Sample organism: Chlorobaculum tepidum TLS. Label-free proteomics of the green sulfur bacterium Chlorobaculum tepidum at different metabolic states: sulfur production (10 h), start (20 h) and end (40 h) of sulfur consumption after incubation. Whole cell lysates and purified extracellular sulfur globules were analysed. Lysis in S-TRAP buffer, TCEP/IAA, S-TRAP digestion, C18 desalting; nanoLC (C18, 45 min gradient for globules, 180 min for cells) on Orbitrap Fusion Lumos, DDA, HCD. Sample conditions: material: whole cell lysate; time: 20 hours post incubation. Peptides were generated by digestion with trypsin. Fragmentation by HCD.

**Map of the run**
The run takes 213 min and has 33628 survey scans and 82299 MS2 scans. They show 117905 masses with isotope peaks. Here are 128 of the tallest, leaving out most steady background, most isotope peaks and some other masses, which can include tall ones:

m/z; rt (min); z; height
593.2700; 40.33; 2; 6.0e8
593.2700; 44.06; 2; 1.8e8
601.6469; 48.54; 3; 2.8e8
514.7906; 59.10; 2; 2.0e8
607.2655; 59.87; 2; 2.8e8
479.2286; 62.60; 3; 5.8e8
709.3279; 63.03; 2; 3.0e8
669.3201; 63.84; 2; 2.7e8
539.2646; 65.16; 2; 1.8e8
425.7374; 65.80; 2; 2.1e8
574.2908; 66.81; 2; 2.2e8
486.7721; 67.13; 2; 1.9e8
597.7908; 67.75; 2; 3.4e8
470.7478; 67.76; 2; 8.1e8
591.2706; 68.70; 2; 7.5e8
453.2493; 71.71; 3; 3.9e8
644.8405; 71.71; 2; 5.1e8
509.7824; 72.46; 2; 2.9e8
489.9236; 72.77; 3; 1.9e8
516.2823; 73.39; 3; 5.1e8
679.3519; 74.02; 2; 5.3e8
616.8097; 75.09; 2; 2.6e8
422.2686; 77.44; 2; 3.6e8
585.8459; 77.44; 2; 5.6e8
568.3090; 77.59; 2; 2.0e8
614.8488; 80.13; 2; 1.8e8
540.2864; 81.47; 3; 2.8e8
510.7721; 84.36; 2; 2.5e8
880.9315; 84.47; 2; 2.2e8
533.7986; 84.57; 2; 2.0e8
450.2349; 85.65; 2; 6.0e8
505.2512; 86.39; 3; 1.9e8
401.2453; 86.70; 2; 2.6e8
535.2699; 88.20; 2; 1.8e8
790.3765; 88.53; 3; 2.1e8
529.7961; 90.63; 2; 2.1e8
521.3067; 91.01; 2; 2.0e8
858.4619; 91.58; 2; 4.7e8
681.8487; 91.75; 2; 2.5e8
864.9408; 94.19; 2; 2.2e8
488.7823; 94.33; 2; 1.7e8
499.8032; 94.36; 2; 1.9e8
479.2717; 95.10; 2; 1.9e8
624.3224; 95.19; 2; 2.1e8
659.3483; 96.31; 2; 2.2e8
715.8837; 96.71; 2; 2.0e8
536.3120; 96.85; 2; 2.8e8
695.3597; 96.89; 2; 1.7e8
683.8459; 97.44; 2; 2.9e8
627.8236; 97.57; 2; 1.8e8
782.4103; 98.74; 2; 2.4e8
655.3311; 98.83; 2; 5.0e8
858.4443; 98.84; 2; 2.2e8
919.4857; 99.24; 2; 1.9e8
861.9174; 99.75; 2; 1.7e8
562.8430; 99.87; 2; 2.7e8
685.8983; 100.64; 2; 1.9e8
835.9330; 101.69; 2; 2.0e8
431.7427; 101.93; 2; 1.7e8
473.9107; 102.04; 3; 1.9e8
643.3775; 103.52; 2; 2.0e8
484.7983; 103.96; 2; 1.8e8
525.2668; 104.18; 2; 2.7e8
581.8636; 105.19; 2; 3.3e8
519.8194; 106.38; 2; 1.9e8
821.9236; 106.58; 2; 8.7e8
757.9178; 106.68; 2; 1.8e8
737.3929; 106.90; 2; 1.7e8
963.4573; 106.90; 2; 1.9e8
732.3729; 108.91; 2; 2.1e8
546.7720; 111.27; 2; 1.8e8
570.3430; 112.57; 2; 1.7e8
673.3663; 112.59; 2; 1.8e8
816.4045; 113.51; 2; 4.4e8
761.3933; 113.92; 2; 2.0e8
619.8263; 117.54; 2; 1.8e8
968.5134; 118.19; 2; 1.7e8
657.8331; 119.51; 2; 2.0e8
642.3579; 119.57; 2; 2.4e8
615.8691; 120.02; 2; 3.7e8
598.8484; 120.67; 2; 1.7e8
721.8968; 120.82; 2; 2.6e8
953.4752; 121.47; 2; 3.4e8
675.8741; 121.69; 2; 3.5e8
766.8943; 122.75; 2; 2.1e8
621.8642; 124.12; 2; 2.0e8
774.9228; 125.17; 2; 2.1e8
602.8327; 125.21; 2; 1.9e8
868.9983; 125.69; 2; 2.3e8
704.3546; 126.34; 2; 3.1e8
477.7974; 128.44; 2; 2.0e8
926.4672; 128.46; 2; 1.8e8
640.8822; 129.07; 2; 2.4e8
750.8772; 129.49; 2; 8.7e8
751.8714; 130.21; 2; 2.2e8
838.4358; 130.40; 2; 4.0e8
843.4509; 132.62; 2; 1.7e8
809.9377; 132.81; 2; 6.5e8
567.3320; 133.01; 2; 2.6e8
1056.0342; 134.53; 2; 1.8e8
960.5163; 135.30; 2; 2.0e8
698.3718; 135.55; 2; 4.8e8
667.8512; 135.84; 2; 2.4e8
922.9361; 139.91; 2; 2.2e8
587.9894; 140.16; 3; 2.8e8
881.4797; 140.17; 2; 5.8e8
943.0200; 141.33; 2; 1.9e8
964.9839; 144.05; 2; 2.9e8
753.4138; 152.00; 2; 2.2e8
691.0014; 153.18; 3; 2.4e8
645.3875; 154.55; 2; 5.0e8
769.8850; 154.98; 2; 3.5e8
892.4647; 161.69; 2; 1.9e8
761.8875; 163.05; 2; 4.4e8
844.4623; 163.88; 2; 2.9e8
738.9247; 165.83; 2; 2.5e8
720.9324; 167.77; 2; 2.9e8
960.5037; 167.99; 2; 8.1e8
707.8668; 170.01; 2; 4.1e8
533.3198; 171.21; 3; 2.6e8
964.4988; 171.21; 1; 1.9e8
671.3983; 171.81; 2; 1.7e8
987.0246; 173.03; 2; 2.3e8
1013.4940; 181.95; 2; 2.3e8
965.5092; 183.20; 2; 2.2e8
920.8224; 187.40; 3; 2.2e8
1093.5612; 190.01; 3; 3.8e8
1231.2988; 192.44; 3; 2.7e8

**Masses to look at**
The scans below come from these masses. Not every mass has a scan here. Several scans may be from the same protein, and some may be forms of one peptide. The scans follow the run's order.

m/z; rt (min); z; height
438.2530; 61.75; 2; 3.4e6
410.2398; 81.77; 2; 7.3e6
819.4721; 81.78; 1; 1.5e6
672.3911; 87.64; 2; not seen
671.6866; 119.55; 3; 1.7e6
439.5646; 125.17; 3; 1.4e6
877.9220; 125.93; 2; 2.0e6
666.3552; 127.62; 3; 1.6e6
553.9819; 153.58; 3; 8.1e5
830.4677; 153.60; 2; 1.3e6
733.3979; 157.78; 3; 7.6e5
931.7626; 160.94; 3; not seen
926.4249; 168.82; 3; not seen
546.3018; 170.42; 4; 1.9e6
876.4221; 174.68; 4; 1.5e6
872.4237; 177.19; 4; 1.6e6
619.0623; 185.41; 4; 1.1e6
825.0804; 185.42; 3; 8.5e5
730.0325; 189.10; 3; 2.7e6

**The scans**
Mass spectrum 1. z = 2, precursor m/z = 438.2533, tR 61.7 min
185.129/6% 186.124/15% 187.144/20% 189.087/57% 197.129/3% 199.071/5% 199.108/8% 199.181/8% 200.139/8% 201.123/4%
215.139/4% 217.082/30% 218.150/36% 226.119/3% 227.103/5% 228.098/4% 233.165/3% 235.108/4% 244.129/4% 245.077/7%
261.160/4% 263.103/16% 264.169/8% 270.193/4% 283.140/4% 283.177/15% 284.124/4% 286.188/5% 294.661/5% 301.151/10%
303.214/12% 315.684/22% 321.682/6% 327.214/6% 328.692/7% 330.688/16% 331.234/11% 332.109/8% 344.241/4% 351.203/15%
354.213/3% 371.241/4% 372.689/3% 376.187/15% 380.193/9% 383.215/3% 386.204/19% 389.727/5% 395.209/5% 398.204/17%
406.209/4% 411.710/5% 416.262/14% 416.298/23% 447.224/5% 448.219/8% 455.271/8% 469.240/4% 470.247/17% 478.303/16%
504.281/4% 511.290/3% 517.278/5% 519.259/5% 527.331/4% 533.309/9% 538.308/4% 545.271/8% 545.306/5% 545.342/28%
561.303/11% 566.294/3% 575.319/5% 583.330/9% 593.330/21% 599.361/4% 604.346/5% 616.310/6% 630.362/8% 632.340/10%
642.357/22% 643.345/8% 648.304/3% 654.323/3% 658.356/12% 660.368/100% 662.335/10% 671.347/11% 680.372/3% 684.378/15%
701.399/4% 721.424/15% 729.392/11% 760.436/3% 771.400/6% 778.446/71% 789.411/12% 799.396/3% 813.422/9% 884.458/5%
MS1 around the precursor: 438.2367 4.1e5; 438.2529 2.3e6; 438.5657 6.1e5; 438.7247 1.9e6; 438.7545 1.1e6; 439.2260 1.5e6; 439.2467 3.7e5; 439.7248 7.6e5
Proposed peptide: PGKDFLAK, 99%
Assignments:
- y2-H2O, 200.14
- y2-NH3, 201.12
- y2, 218.15
- b3, 283.18
- internal-GKD, 301.15
- y3, 331.23
- internal-DFL, 376.19
- b4-H2O, 380.19
- y7++, 389.73
- b4, 398.20
- internal-DFLA, 447.22
- internal-GKDF, 448.22
- y4, 478.30
- internal-KDFL, 504.28
- a5, 517.28
- b5, 545.27
- y5-H2O, 575.32
- y5, 593.33
- a6, 630.36
- b6, 658.36
- a7, 701.40
- y6, 721.42
- b7, 729.39
- y7-H2O, 760.44
- y7, 778.45

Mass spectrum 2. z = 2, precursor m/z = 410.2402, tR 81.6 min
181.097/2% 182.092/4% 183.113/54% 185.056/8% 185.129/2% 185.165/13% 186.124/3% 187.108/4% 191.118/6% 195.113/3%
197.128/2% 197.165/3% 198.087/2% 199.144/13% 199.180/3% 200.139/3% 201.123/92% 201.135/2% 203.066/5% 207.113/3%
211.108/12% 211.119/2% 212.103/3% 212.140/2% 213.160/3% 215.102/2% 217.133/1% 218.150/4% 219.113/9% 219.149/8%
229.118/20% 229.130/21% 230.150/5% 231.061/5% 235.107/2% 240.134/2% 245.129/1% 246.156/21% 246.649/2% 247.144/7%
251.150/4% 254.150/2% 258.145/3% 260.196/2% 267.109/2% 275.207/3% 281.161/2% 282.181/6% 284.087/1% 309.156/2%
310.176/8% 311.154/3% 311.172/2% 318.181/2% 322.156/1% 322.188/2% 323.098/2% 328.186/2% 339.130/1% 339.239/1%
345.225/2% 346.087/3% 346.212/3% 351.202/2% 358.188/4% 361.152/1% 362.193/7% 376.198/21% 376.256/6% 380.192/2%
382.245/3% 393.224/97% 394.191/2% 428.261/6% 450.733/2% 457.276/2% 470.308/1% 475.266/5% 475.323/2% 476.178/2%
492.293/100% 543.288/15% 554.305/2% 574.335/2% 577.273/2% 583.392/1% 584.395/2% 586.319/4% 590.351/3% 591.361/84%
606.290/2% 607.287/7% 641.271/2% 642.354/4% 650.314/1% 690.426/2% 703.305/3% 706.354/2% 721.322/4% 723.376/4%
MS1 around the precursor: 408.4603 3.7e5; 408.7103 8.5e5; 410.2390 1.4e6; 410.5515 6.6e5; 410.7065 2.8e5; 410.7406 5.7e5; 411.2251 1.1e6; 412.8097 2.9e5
Proposed peptide: EVVVFAR, 99%
Assignments:
- internal-FA-CO, 191.12
- internal-VV, 199.14
- a2, 201.12
- b2-H2O, 211.11
- internal-FA, 219.11
- internal-VF-CO, 219.15
- b2, 229.12
- y2-NH3, 229.13
- y2, 246.16
- y4++, 246.65
- internal-VF, 247.14
- b3-H2O, 310.18
- internal-VFA, 318.18
- b3, 328.19
- internal-VVF, 346.21
- y3-NH3, 376.20
- y3, 393.22
- y4-NH3, 475.27
- y4, 492.29
- y5, 591.36
- y6, 690.43

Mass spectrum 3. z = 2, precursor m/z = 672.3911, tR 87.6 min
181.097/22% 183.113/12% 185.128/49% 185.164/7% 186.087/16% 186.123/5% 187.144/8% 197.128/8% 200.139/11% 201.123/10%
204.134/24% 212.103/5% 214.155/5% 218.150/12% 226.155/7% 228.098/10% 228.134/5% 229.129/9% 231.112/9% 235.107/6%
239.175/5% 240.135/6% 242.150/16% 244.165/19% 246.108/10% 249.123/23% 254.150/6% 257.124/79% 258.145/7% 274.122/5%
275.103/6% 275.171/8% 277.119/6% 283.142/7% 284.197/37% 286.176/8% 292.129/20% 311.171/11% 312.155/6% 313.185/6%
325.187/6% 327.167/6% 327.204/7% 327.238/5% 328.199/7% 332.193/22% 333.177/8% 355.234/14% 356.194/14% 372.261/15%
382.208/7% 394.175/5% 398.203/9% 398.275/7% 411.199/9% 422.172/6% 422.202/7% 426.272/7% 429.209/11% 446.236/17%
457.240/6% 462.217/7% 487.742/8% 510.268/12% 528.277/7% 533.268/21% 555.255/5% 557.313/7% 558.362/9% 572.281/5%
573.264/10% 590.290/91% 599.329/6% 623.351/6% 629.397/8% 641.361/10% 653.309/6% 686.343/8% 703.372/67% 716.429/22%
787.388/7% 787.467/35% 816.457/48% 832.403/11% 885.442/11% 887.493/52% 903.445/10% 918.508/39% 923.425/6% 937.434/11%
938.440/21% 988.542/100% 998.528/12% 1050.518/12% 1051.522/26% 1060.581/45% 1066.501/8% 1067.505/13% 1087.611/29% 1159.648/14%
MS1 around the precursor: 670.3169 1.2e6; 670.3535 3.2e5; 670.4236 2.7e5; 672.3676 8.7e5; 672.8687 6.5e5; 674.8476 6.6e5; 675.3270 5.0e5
Proposed peptide: ALVAAMASASVKPK, 99%
Assignments:
- b2, 185.13
- y2-H2O, 226.16
- internal-SAS-H2O, 228.10
- internal-ASV-H2O, 240.14
- internal-VAA, 242.15
- y2, 244.17
- internal-SAS, 246.11
- internal-ASV, 258.15
- internal-AAM, 274.12
- b3, 284.20
- a4, 327.24
- b4, 355.23
- y3, 372.26
- a5, 398.28
- b5, 426.27
- b6, 557.31
- y5, 558.36
- y6, 629.40
- y7, 716.43
- y8, 787.47
- y9, 918.51
- y11, 1060.58
- y12, 1159.65
Another precursor seems to contribute: AGQVTALLGSNGAGK [z=2] - y2 204.13, b3 257.12, y3 275.17, y4 332.19, b4 356.19, y5 446.24, b5 457.24, b6 528.28, y6 533.27, y7 590.29, b7 641.36, y8 703.37, y9 816.46, y10 887.49, y11 988.54, y12 1087.61

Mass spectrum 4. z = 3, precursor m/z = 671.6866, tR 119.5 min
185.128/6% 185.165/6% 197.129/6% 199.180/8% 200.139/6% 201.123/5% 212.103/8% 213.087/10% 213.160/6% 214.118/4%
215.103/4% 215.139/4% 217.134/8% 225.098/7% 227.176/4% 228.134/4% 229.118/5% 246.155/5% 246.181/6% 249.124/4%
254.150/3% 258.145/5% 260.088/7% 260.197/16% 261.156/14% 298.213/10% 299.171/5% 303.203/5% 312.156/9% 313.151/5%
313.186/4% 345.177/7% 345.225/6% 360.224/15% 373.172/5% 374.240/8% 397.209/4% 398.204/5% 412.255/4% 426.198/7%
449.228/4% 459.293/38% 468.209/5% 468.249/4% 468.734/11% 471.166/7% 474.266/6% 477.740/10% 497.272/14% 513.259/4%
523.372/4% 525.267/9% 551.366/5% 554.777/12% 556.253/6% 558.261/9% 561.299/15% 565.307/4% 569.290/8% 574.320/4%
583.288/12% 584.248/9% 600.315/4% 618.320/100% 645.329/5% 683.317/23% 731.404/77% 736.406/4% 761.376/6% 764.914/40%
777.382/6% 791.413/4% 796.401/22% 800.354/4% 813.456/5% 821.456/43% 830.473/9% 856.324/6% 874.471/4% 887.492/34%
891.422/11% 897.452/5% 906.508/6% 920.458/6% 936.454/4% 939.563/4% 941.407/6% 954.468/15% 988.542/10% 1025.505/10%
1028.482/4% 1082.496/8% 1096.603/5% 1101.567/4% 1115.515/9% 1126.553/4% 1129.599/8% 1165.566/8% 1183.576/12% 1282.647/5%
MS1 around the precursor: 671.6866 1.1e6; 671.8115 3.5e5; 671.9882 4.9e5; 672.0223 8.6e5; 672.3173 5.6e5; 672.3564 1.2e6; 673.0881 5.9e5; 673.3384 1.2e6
Proposed peptide: M(ox)EGHIVITGATGVIGSEVAR, 99%
Assignments:
- internal-IV-CO, 185.17
- internal-IT-H2O, 197.13
- internal-EV-CO, 201.12
- b2-CH4SO, 213.09
- internal-IV, 213.16
- internal-IT, 215.14
- internal-EV, 229.12
- y2, 246.16
- internal-TGV, 258.15
- y3, 345.23
- internal-GSEV, 373.17
- b8++, 449.23
- b9-H2O++, 468.73
- b4, 471.17
- y4, 474.27
- b9++, 477.74
- b10++, 513.26
- b11-H2O++, 554.78
- a5, 556.25
- y5, 561.30
- b12-H2O++, 583.29
- b5, 584.25
- y6-H2O, 600.32
- y6, 618.32
- b6, 683.32
- y7, 731.40
- b7, 796.40
- y8, 830.47
- y9, 887.49
- b8, 897.45
- b9-H2O, 936.45
- b9, 954.47
- y10, 988.54
- b10, 1025.51
- b11, 1126.55
- b12-H2O, 1165.57
- b12, 1183.58
- b13, 1282.65

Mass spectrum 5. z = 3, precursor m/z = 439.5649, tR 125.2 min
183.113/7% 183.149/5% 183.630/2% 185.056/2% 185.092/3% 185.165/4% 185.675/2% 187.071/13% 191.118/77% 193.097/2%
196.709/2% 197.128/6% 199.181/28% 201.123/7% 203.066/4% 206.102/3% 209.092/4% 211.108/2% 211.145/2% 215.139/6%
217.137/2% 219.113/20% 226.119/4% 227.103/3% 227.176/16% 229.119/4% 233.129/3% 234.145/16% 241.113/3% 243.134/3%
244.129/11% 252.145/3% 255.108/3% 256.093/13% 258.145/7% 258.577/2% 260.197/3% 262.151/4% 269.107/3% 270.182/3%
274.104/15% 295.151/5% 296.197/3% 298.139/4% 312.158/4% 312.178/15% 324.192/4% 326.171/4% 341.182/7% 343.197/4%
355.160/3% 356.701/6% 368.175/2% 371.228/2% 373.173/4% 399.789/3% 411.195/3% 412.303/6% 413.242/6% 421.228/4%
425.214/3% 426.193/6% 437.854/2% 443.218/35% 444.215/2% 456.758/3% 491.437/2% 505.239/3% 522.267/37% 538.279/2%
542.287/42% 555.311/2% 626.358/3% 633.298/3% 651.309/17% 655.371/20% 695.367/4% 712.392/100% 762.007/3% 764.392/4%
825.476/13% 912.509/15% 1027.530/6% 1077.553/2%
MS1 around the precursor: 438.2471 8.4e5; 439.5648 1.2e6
Proposed peptide: AFADSLGLVMHR, 99%
Assignments:
- internal-SL-H2O, 183.11
- internal-DS-H2O, 185.06
- internal-AD, 187.07
- a2, 191.12
- internal-SL, 201.12
- internal-DS, 203.07
- b2, 219.11
- internal-MH-CO, 241.11
- internal-ADS-H2O, 256.09
- internal-SLG, 258.15
- internal-MH, 269.11
- internal-GLV, 270.18
- internal-ADS, 274.10
- y2-NH3, 295.15
- y2, 312.18
- y6++, 356.70
- internal-VMH, 368.18
- internal-SLGL, 371.23
- internal-DSLG, 373.17
- y7++, 413.24
- y3-NH3, 426.19
- y3, 443.22
- y8++, 456.76
- y4, 542.29
- y5, 655.37
- y6-NH3, 695.37
- y6, 712.39
- y7, 825.48
- y8, 912.51
- y9, 1027.53

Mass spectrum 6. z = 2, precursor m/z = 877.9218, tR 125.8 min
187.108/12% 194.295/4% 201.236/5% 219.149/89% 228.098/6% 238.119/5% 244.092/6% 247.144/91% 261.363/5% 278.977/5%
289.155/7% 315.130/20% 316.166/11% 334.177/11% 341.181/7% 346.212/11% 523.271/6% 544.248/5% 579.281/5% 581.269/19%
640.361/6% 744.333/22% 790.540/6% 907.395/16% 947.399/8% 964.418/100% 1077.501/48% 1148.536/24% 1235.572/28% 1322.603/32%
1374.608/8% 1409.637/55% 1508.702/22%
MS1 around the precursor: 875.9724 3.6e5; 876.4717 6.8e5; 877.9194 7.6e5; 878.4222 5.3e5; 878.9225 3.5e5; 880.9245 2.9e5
Proposed peptide: VFVSSSAIGYYGSFDR, 99%
Assignments:
- internal-VS, 187.11
- a2, 219.15
- b2, 247.14
- internal-FVS-H2O, 316.17
- internal-FVS, 334.18
- b3, 346.21
- y5, 581.27
- y6, 744.33
- y7, 907.40
- y8-NH3, 947.40
- y8, 964.42
- y9, 1077.50
- y10, 1148.54
- y11, 1235.57
- y12, 1322.60
- y13, 1409.64
- y14, 1508.70

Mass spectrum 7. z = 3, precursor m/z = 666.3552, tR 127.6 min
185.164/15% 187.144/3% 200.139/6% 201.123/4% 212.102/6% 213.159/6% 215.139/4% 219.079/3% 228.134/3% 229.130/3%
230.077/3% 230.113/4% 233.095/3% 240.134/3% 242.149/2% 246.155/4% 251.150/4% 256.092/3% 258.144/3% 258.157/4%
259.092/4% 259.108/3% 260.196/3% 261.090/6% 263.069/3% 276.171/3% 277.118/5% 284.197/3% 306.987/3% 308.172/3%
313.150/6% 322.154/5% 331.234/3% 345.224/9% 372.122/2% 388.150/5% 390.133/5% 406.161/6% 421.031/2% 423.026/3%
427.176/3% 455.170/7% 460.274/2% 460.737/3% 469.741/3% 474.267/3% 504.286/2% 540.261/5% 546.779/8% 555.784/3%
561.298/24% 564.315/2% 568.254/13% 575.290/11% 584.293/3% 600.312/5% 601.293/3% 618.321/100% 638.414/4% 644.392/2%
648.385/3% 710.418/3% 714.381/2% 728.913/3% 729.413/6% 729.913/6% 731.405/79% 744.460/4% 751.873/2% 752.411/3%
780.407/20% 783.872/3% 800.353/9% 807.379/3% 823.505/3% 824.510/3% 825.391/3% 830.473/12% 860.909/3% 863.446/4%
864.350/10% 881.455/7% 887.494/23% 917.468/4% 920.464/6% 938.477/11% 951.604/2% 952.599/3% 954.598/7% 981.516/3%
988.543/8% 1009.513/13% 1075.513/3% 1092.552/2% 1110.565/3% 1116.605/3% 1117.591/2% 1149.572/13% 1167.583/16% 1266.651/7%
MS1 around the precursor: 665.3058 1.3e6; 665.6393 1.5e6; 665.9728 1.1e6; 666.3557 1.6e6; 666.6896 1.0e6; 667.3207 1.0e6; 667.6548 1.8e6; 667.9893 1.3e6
Relative to scan 4, the neutral mass is about 15.99 Da lighter. The peaks in common include scan 4's y3, y4, y5, y6, y7, y8, y9 and y10. Shifted by that mass: that scan's b4 to 455.17, b5 to 568.25, b7 to 780.41, b8 to 881.46, b9 to 938.48.
Proposed peptide: MEGHIVITGATGVIGSEVAR, 99%
Assignments:
- internal-IV-CO, 185.16
- internal-IT-CO, 187.14
- internal-TGA-H2O, 212.10
- internal-IV, 213.16
- internal-IT, 215.14
- y2-NH3, 229.13
- internal-TGA, 230.11
- a2, 233.10
- internal-TGV-H2O, 240.13
- y2, 246.16
- internal-HI, 251.15
- internal-TGV, 258.14
- b2, 261.09
- internal-GHI, 308.17
- y3, 345.22
- a4, 427.18
- b4, 455.17
- b9-H2O++, 460.74
- b9++, 469.74
- y4, 474.27
- a5, 540.26
- b11-H2O++, 546.78
- b11++, 555.78
- y5, 561.30
- b5, 568.25
- b12-H2O++, 575.29
- b12++, 584.29
- y6-H2O, 600.31
- y6-NH3, 601.29
- y6, 618.32
- y7-NH3, 714.38
- y7, 731.41
- a7, 752.41
- b7, 780.41
- y8, 830.47
- b8-H2O, 863.45
- b8, 881.46
- y9, 887.49
- b9-H2O, 920.46
- b9, 938.48
- a10, 981.52
- y10, 988.54
- b10, 1009.51
- b11-H2O, 1092.55
- b11, 1110.57
- y12, 1116.61
- b12-H2O, 1149.57
- b12, 1167.58
- b13, 1266.65

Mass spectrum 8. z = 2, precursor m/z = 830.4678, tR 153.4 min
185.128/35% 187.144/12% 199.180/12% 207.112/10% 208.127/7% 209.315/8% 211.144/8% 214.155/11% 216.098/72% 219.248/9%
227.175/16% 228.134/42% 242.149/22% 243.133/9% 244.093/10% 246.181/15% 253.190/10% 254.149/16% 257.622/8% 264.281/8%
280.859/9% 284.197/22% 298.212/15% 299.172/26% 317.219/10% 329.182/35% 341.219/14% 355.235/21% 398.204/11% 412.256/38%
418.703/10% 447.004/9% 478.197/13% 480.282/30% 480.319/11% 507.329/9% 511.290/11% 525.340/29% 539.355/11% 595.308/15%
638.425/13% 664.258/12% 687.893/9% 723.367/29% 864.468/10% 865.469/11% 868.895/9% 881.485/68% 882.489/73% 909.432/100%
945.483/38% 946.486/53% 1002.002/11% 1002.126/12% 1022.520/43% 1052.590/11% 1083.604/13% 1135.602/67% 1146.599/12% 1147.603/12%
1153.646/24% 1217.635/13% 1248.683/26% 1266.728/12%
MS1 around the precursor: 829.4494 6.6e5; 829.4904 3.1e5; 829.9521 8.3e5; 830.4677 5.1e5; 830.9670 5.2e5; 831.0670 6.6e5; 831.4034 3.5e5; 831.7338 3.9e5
Proposed peptide: LAVQILLGEGADYAVK, 99%
Assignments:
- b2, 185.13
- internal-GEG, 244.09
- y2, 246.18
- b3, 284.20
- internal-AVQ, 299.17
- y3, 317.22
- internal-VQI, 341.22
- internal-QIL, 355.24
- b4, 412.26
- y4, 480.28
- b5-H2O, 507.33
- b5, 525.34
- y5, 595.31
- b6, 638.43
- y7, 723.37
- y9, 909.43
- y10, 1022.52
- y11, 1135.60
- y12, 1248.68

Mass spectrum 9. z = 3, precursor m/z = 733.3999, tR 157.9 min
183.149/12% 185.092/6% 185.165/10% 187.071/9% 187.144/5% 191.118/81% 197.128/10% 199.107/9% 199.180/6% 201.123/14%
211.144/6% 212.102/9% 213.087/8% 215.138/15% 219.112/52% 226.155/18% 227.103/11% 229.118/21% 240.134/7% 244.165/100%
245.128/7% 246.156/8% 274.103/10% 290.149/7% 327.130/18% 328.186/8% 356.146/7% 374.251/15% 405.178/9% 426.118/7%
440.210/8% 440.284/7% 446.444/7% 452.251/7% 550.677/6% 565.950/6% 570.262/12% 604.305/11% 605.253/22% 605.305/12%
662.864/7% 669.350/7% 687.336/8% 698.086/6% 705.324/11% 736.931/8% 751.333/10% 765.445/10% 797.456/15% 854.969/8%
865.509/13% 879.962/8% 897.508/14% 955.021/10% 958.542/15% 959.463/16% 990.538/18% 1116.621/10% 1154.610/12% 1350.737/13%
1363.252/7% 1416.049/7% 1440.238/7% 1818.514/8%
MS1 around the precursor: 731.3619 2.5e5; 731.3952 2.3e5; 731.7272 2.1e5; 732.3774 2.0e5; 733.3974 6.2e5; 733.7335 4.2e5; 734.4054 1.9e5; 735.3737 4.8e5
Compared with scan 5, the neutral mass is about 881.50 Da heavier. Shared peaks include that scan's b2. Moved by the same mass, divided by the ion's charge: scan 5's y6++ to 797.46 (y14++ here), y8++ to 897.51 (y16++ here).
Proposed peptide: AFADSLGLVM(ox)HRPSLFPVPK, 90%
Assignments:
- internal-PS, 185.09
- internal-AD, 187.07
- a2, 191.12
- internal-PV, 197.13
- internal-SL, 201.12
- b2, 219.11
- y2-H2O, 226.16
- y2, 244.17
- internal-FP, 245.13
- internal-ADS, 274.10
- b3, 290.15
- b4, 405.18
- y4, 440.28
- y11++, 662.86
- y14-CH4SO++, 765.45
- y14++, 797.46
- y16-CH4SO++, 865.51
- b16++, 879.96
- y16++, 897.51
- y17++, 955.02
- y18-CH4SO++, 958.54
- y18++, 990.54

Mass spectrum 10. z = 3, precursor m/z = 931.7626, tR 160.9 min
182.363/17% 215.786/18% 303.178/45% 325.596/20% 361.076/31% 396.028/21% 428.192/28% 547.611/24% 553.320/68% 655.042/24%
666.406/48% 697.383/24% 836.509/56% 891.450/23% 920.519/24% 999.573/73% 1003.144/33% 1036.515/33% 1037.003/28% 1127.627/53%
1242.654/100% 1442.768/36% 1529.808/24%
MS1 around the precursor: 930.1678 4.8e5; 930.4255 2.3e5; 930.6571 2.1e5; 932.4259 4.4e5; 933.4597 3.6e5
Proposed peptide: WDSDM(ox)APDGWSSSIDGAYAVIHLAGR, 70% or W(ox)DSDMAPDGWSSSIDGAYAVIHLAGR, 20%
Assignments (top candidate):
- y3, 303.18
- y5, 553.32
- y6, 666.41
- y8, 836.51
- y9, 999.57
- y20++, 1036.52
- y11, 1127.63
- y12, 1242.65
- y14, 1442.77
- y15, 1529.81

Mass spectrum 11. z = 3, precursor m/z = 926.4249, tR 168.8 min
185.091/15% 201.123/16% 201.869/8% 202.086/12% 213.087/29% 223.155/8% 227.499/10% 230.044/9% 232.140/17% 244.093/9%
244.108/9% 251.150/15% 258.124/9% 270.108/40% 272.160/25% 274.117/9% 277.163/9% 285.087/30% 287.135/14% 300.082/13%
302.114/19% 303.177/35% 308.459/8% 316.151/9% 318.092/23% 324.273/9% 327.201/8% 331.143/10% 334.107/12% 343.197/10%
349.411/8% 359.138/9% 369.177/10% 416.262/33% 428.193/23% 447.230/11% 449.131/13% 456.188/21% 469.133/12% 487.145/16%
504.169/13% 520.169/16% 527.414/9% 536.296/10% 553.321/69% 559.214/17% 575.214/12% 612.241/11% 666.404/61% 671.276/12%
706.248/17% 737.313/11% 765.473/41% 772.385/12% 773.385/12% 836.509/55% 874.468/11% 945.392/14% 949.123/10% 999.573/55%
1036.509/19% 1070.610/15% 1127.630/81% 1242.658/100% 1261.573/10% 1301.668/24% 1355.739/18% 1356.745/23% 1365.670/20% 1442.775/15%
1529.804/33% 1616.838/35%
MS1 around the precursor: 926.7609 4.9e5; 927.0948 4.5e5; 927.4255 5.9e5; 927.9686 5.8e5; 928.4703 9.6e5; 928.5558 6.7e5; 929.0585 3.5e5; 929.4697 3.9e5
Proposed peptide: WDSDMAPDGWSSSIDGAYAVIHLAGR, 99%
Assignments:
- internal-PD-CO, 185.09
- internal-SI, 201.12
- internal-PD, 213.09
- internal-IH-CO, 223.16
- y2, 232.14
- internal-DGA, 244.09
- internal-GW, 244.11
- internal-IH, 251.15
- internal-PDG, 270.11
- a2, 274.12
- y5++, 277.16
- internal-DSD-H2O, 300.08
- b2, 302.11
- y3, 303.18
- internal-SID, 316.15
- internal-DSD, 318.09
- internal-GWS, 331.14
- internal-SDM, 334.11
- y4, 416.26
- internal-DSDM, 449.13
- internal-PDGW, 456.19
- b4, 504.17
- y5-NH3, 536.30
- y5, 553.32
- y6, 666.40
- b6, 706.25
- y7, 765.47
- y8, 836.51
- y9, 999.57
- y20++, 1036.51
- y10, 1070.61
- y11, 1127.63
- y12, 1242.66
- y13, 1355.74
- y13 13C, 1356.75
- y14, 1442.78
- y15, 1529.80
- y16, 1616.84

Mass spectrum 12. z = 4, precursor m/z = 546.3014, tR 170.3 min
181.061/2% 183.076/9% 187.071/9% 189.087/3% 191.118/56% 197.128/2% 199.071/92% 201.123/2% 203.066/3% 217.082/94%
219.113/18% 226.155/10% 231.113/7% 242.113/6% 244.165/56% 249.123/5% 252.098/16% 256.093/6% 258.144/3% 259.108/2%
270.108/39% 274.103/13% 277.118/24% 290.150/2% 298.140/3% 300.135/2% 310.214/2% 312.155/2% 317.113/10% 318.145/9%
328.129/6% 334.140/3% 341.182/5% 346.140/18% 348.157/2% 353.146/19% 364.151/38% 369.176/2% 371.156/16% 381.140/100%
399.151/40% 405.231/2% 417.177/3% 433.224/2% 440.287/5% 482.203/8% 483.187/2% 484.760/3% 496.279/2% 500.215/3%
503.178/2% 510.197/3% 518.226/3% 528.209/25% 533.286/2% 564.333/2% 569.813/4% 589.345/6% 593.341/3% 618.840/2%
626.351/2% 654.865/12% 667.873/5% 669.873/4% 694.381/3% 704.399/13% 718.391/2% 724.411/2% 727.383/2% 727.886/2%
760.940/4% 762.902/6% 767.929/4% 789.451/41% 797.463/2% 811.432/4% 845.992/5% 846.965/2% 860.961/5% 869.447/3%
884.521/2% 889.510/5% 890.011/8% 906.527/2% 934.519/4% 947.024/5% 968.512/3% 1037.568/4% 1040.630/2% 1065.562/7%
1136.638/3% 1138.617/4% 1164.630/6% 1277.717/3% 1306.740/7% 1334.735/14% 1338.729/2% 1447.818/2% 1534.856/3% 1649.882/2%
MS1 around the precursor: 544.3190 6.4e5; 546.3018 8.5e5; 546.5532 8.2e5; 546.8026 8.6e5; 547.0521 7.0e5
Compared with scan 9, the neutral mass is about 16.00 Da lighter. Shared peaks include that scan's b2, b3, y2 and y4. Shifted by that mass, divided by the ion's charge: scan 9's y11++ to 654.87, y14++ to 789.45, y16++ to 889.51, y17++ to 947.02.
Proposed peptide: AFADSLGLVMHRPSLFPVPK, 99%
Assignments:
- a2, 191.12
- b2, 219.11
- y2-H2O, 226.16
- y2, 244.17
- internal-ADS-H2O, 256.09
- internal-SLG, 258.14
- internal-ADS, 274.10
- b3, 290.15
- internal-FAD, 334.14
- y4, 440.29
- y15+++, 564.33
- y10++, 589.35
- y16+++, 593.34
- y11++, 654.87
- y12++, 704.40
- y13++, 760.94
- y14++, 789.45
- y15++, 845.99
- y8, 884.52
- y16++, 889.51
- y16++ 13C, 890.01
- y17++, 947.02
- y9, 1040.63

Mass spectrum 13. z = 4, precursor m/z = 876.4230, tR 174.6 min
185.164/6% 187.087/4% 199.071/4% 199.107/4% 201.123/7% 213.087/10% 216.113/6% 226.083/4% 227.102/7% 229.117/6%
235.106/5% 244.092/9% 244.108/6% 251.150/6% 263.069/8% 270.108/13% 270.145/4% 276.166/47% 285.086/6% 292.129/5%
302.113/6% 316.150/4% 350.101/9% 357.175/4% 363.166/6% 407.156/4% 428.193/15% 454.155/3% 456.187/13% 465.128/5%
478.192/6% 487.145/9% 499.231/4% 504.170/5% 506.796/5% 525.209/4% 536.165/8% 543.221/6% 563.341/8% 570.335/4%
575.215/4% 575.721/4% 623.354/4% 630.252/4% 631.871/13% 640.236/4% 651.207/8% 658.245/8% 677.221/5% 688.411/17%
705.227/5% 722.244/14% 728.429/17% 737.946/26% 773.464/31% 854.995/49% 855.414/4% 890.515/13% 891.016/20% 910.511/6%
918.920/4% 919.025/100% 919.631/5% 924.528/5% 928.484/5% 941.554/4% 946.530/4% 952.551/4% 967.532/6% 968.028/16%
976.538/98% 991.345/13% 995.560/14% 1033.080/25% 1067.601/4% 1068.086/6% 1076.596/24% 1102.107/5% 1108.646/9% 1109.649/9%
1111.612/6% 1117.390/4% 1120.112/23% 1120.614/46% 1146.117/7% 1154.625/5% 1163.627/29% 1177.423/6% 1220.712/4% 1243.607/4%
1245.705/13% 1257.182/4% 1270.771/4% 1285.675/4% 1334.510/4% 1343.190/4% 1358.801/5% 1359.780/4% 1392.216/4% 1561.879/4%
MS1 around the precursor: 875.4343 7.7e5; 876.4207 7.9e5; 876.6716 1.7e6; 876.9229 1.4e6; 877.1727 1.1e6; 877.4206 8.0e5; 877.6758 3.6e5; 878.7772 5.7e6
Proposed peptide: WDSDM(ox)APDGWSSSIDGAYAVIHLAGRPLLETR, 99%
Assignments:
- internal-SI, 201.12
- internal-PD, 213.09
- internal-GW-CO, 216.11
- internal-ID, 229.12
- internal-AY, 235.11
- internal-DGA, 244.09
- internal-GW, 244.11
- internal-IH, 251.15
- internal-DM(ox), 263.07
- internal-PDG, 270.11
- y2, 276.17
- internal-GAY, 292.13
- b2, 302.11
- internal-SID, 316.15
- internal-SDM(ox), 350.10
- internal-IDGA, 357.18
- internal-GAYA, 363.17
- internal-DGAY, 407.16
- internal-PDGW, 456.19
- internal-DSDM(ox), 465.13
- b4, 504.17
- y9++, 506.80
- internal-PDGWS, 543.22
- y10++, 563.34
- y15+++, 570.34
- y11-NH3++, 623.35
- internal-PDGWSS, 630.25
- y11++, 631.87
- b5, 651.21
- b6-CH4SO, 658.25
- y12++, 688.41
- b6, 722.24
- y6, 728.43
- y13++, 737.95
- y14++, 773.46
- y15++, 855.00
- y16++, 890.52
- y16++ 13C, 891.02
- y17-NH3++, 910.51
- y17++, 919.03
- y8-NH3, 924.53
- y8, 941.55
- y18-H2O++, 967.53
- y18-NH3++, 968.03
- y18++, 976.54
- b9, 991.35
- y9-NH3, 995.56
- y19++, 1033.08
- y20-NH3++, 1068.09
- y20++, 1076.60
- y10-NH3, 1108.65
- y10-NH3 13C, 1109.65
- y21++, 1120.11
- y21++ 13C, 1120.61
- y22-H2O++, 1154.63
- y22++, 1163.63
- b10, 1177.42
- y11-NH3, 1245.71

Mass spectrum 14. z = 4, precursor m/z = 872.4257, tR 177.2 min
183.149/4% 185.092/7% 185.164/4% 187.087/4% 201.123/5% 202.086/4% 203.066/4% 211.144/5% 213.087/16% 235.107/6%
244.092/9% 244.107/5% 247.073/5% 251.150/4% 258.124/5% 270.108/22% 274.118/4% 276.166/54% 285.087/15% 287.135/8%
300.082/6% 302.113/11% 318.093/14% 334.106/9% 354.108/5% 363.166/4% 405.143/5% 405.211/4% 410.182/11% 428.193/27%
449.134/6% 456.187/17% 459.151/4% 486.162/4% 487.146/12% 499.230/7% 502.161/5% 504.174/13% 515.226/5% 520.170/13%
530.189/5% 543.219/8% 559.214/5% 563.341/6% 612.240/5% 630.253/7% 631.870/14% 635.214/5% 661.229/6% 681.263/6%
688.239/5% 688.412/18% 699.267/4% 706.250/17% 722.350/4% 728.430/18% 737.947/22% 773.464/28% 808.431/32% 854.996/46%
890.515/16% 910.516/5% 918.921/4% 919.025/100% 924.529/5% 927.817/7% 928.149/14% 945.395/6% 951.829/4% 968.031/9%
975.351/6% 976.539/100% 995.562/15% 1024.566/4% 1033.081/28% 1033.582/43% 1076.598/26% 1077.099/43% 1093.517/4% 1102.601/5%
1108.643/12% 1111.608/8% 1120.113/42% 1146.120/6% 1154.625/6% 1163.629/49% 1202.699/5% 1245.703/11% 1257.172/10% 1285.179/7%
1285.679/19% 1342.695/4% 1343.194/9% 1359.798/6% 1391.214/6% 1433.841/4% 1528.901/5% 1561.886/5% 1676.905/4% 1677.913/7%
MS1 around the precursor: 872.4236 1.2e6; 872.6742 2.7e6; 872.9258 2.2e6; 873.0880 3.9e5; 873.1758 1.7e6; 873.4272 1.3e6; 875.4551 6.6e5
Compared with scan 13, the neutral mass is about 15.99 Da lighter. The peaks in common include that scan's y15++, y16++, y17++, y18++, y19++, y20++, y21++ and y22++. Shifted by that mass: that scan's b5 to 635.21, b6 to 706.25, b9 to 975.35.
Proposed peptide: WDSDMAPDGWSSSIDGAYAVIHLAGRPLLETR, 99%
Assignments:
- internal-PL-CO, 183.15
- internal-PD-CO, 185.09
- internal-SI, 201.12
- internal-DS, 203.07
- internal-PL, 211.14
- internal-PD, 213.09
- internal-AY, 235.11
- internal-DGA, 244.09
- internal-GW, 244.11
- internal-DM, 247.07
- internal-IH, 251.15
- internal-PDG, 270.11
- a2, 274.12
- y2, 276.17
- internal-DSD-H2O, 300.08
- b2, 302.11
- internal-DSD, 318.09
- internal-SDM, 334.11
- internal-GAYA, 363.17
- internal-SDMA, 405.14
- y3, 405.21
- internal-DSDM, 449.13
- internal-PDGW, 456.19
- b4-H2O, 486.16
- b4, 504.17
- internal-PDGWS, 543.22
- y10++, 563.34
- internal-PDGWSS, 630.25
- y11++, 631.87
- b5, 635.21
- b6-H2O, 688.24
- y12++, 688.41
- b6, 706.25
- y6, 728.43
- y13++, 737.95
- y14++, 773.46
- y15++, 855.00
- y16++, 890.52
- y17-NH3++, 910.52
- y17++, 919.03
- y8-NH3, 924.53
- y26+++, 927.82
- y26+++ 13C, 928.15
- y18-NH3++, 968.03
- b9, 975.35
- y18++, 976.54
- y9-NH3, 995.56
- y19-NH3++, 1024.57
- y19++, 1033.08
- y19++ 13C, 1033.58
- y20++, 1076.60
- y20++ 13C, 1077.10
- y10-NH3, 1108.64
- y21-NH3++, 1111.61
- y21++, 1120.11
- y22-H2O++, 1154.63
- y22++, 1163.63
- y11-NH3, 1245.70
- y24++, 1285.18
- y24++ 13C, 1285.68
- y25++, 1342.70
- y25++ 13C, 1343.19
- y26++, 1391.21
- y14-NH3, 1528.90

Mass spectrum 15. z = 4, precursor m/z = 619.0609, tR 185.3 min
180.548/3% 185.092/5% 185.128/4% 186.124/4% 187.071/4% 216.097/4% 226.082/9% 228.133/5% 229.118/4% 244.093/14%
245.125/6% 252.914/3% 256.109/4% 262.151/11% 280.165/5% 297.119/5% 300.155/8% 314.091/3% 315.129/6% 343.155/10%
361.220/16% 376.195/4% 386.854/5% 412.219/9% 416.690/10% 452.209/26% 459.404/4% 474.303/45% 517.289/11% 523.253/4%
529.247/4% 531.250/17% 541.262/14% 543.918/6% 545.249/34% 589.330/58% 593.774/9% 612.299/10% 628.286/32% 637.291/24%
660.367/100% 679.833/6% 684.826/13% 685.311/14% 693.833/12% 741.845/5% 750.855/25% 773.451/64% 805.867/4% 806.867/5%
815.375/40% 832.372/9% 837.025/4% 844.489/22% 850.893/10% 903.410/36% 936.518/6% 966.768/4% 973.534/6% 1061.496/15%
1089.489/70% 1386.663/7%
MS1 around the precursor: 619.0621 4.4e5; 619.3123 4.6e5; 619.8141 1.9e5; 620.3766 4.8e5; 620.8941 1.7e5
Proposed peptide: ERDFHFAWPSLNEALADLVSR, 99%
Assignments:
- internal-PS, 185.09
- internal-AL, 185.13
- internal-AD, 187.07
- internal-NE-CO, 216.10
- internal-NE-H2O, 226.08
- internal-LN, 228.13
- internal-DL, 229.12
- internal-NE, 244.09
- y2-NH3, 245.13
- y2, 262.15
- internal-NEA-H2O, 297.12
- internal-LAD, 300.16
- internal-NEA, 315.13
- b5++, 343.16
- y3, 361.22
- internal-PSLN, 412.22
- b6++, 416.69
- b7++, 452.21
- y4, 474.30
- internal-PSLNE, 541.26
- b13+++, 543.92
- b8++, 545.25
- y5, 589.33
- b9++, 593.77
- internal-PSLNEA, 612.30
- b10-H2O++, 628.29
- b10++, 637.29
- y6, 660.37
- b11-H2O++, 684.83
- b5, 685.31
- b11++, 693.83
- b12-H2O++, 741.85
- b12++, 750.86
- y7, 773.45
- b13-NH3++, 806.87
- b13++, 815.38
- b6, 832.37
- y8, 844.49
- b14++, 850.89
- b7, 903.41
- y9, 973.53
- a8, 1061.50
- b8, 1089.49
- b11, 1386.66

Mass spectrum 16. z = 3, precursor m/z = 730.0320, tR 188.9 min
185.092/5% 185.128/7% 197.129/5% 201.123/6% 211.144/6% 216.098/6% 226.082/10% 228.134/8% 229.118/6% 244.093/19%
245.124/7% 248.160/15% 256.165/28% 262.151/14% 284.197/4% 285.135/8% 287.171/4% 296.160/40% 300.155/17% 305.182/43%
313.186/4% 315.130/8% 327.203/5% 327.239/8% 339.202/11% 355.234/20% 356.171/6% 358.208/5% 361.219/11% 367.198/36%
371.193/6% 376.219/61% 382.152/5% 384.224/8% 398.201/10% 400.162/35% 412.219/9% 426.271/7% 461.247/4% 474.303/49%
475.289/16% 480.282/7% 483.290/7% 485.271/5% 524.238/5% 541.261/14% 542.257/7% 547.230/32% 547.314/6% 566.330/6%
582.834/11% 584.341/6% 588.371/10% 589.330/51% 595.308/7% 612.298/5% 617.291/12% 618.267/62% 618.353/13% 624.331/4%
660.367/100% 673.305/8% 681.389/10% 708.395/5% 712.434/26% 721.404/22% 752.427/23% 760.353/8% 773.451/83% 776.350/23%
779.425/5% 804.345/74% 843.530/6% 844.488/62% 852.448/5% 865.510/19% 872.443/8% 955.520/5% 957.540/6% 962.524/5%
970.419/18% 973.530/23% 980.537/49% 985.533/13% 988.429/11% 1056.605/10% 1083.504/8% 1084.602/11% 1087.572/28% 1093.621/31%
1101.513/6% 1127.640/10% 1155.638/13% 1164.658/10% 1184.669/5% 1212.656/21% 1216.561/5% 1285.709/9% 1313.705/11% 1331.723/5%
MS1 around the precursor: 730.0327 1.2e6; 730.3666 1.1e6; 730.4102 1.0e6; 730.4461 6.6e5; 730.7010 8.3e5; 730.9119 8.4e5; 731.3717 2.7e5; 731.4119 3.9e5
Compared with scan 15, the neutral mass is about 285.14 Da lighter. The peaks in common include scan 15's y2, y3, y4, y5, y6, y7, y8 and y9. Moved by the same mass: that scan's b5 to 400.16 (b3 here), b6 to 547.23 (b4 here), b7 to 618.27 (b5 here), b8 to 804.35 (b6 here), b11 to 1101.51 (b9 here).
Proposed peptide: DFHFAWPSLNEALADLVSR, 99%
Assignments:
- internal-PS, 185.09
- internal-AL, 185.13
- internal-SL, 201.12
- internal-NE-CO, 216.10
- internal-NE-H2O, 226.08
- internal-LN, 228.13
- internal-DL, 229.12
- internal-NE, 244.09
- y2-NH3, 245.12
- internal-ALA, 256.17
- y2, 262.15
- internal-FH, 285.14
- internal-LAD, 300.16
- internal-NEA, 315.13
- internal-HFA, 356.17
- y3, 361.22
- internal-ALAD, 371.19
- b3-H2O, 382.15
- b3, 400.16
- internal-PSLN, 412.22
- y4, 474.30
- internal-PSLNE, 541.26
- b9-H2O++, 542.26
- b4, 547.23
- y5, 589.33
- internal-PSLNEA, 612.30
- b5, 618.27
- y6, 660.37
- y7, 773.45
- a6, 776.35
- b6, 804.35
- y8, 844.49
- y9-H2O, 955.52
- b8-H2O, 970.42
- y9, 973.53
- b8, 988.43
- b9-H2O, 1083.50
- y10, 1087.57
- b9, 1101.51

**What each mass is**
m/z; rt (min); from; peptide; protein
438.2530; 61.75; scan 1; PGKDFLAK; TIGR01777 family protein (Q8KG37)
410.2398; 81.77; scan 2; EVVVFAR; TIGR01777 family protein (Q8KG37)
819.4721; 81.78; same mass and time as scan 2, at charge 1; EVVVFAR; TIGR01777 family protein (Q8KG37)
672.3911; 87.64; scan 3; ALVAAMASASVKPK; TIGR01777 family protein (Q8KG37)
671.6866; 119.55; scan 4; M(ox)EGHIVITGATGVIGSEVAR; TIGR01777 family protein (Q8KG37)
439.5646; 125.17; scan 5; AFADSLGLVMHR; TIGR01777 family protein (Q8KG37)
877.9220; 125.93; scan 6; VFVSSSAIGYYGSFDR; TIGR01777 family protein (Q8KG37)
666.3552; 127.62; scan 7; MEGHIVITGATGVIGSEVAR; TIGR01777 family protein (Q8KG37)
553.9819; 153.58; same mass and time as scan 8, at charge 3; LAVQILLGEGADYAVK; TIGR01777 family protein (Q8KG37)
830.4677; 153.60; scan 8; LAVQILLGEGADYAVK; TIGR01777 family protein (Q8KG37)
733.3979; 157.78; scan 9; AFADSLGLVM(ox)HRPSLFPVPK; TIGR01777 family protein (Q8KG37)
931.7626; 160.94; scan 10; WDSDM(ox)APDGWSSSIDGAYAVIHLAGR (site uncertain); TIGR01777 family protein (Q8KG37)
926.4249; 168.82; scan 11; WDSDMAPDGWSSSIDGAYAVIHLAGR; TIGR01777 family protein (Q8KG37)
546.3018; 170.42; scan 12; AFADSLGLVMHRPSLFPVPK; TIGR01777 family protein (Q8KG37)
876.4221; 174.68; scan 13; WDSDM(ox)APDGWSSSIDGAYAVIHLAGRPLLETR; TIGR01777 family protein (Q8KG37)
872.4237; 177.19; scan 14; WDSDMAPDGWSSSIDGAYAVIHLAGRPLLETR; TIGR01777 family protein (Q8KG37)
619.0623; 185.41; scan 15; ERDFHFAWPSLNEALADLVSR; TIGR01777 family protein (Q8KG37)
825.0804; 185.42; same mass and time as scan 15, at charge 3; ERDFHFAWPSLNEALADLVSR; TIGR01777 family protein (Q8KG37)
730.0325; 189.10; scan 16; DFHFAWPSLNEALADLVSR; TIGR01777 family protein (Q8KG37)

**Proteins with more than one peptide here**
- Scans 1, 2, 3, 4, 5, 6, 7, 8, 9, 10, 11, 12, 13, 14, 15 and 16: 12 peptides of TIGR01777 family protein (CT0131, Q8KG37). These scans cover residues 1-20, 28-34, 52-83, 102-131, 144-151, 245-280 and 291-311 of its 313 residues.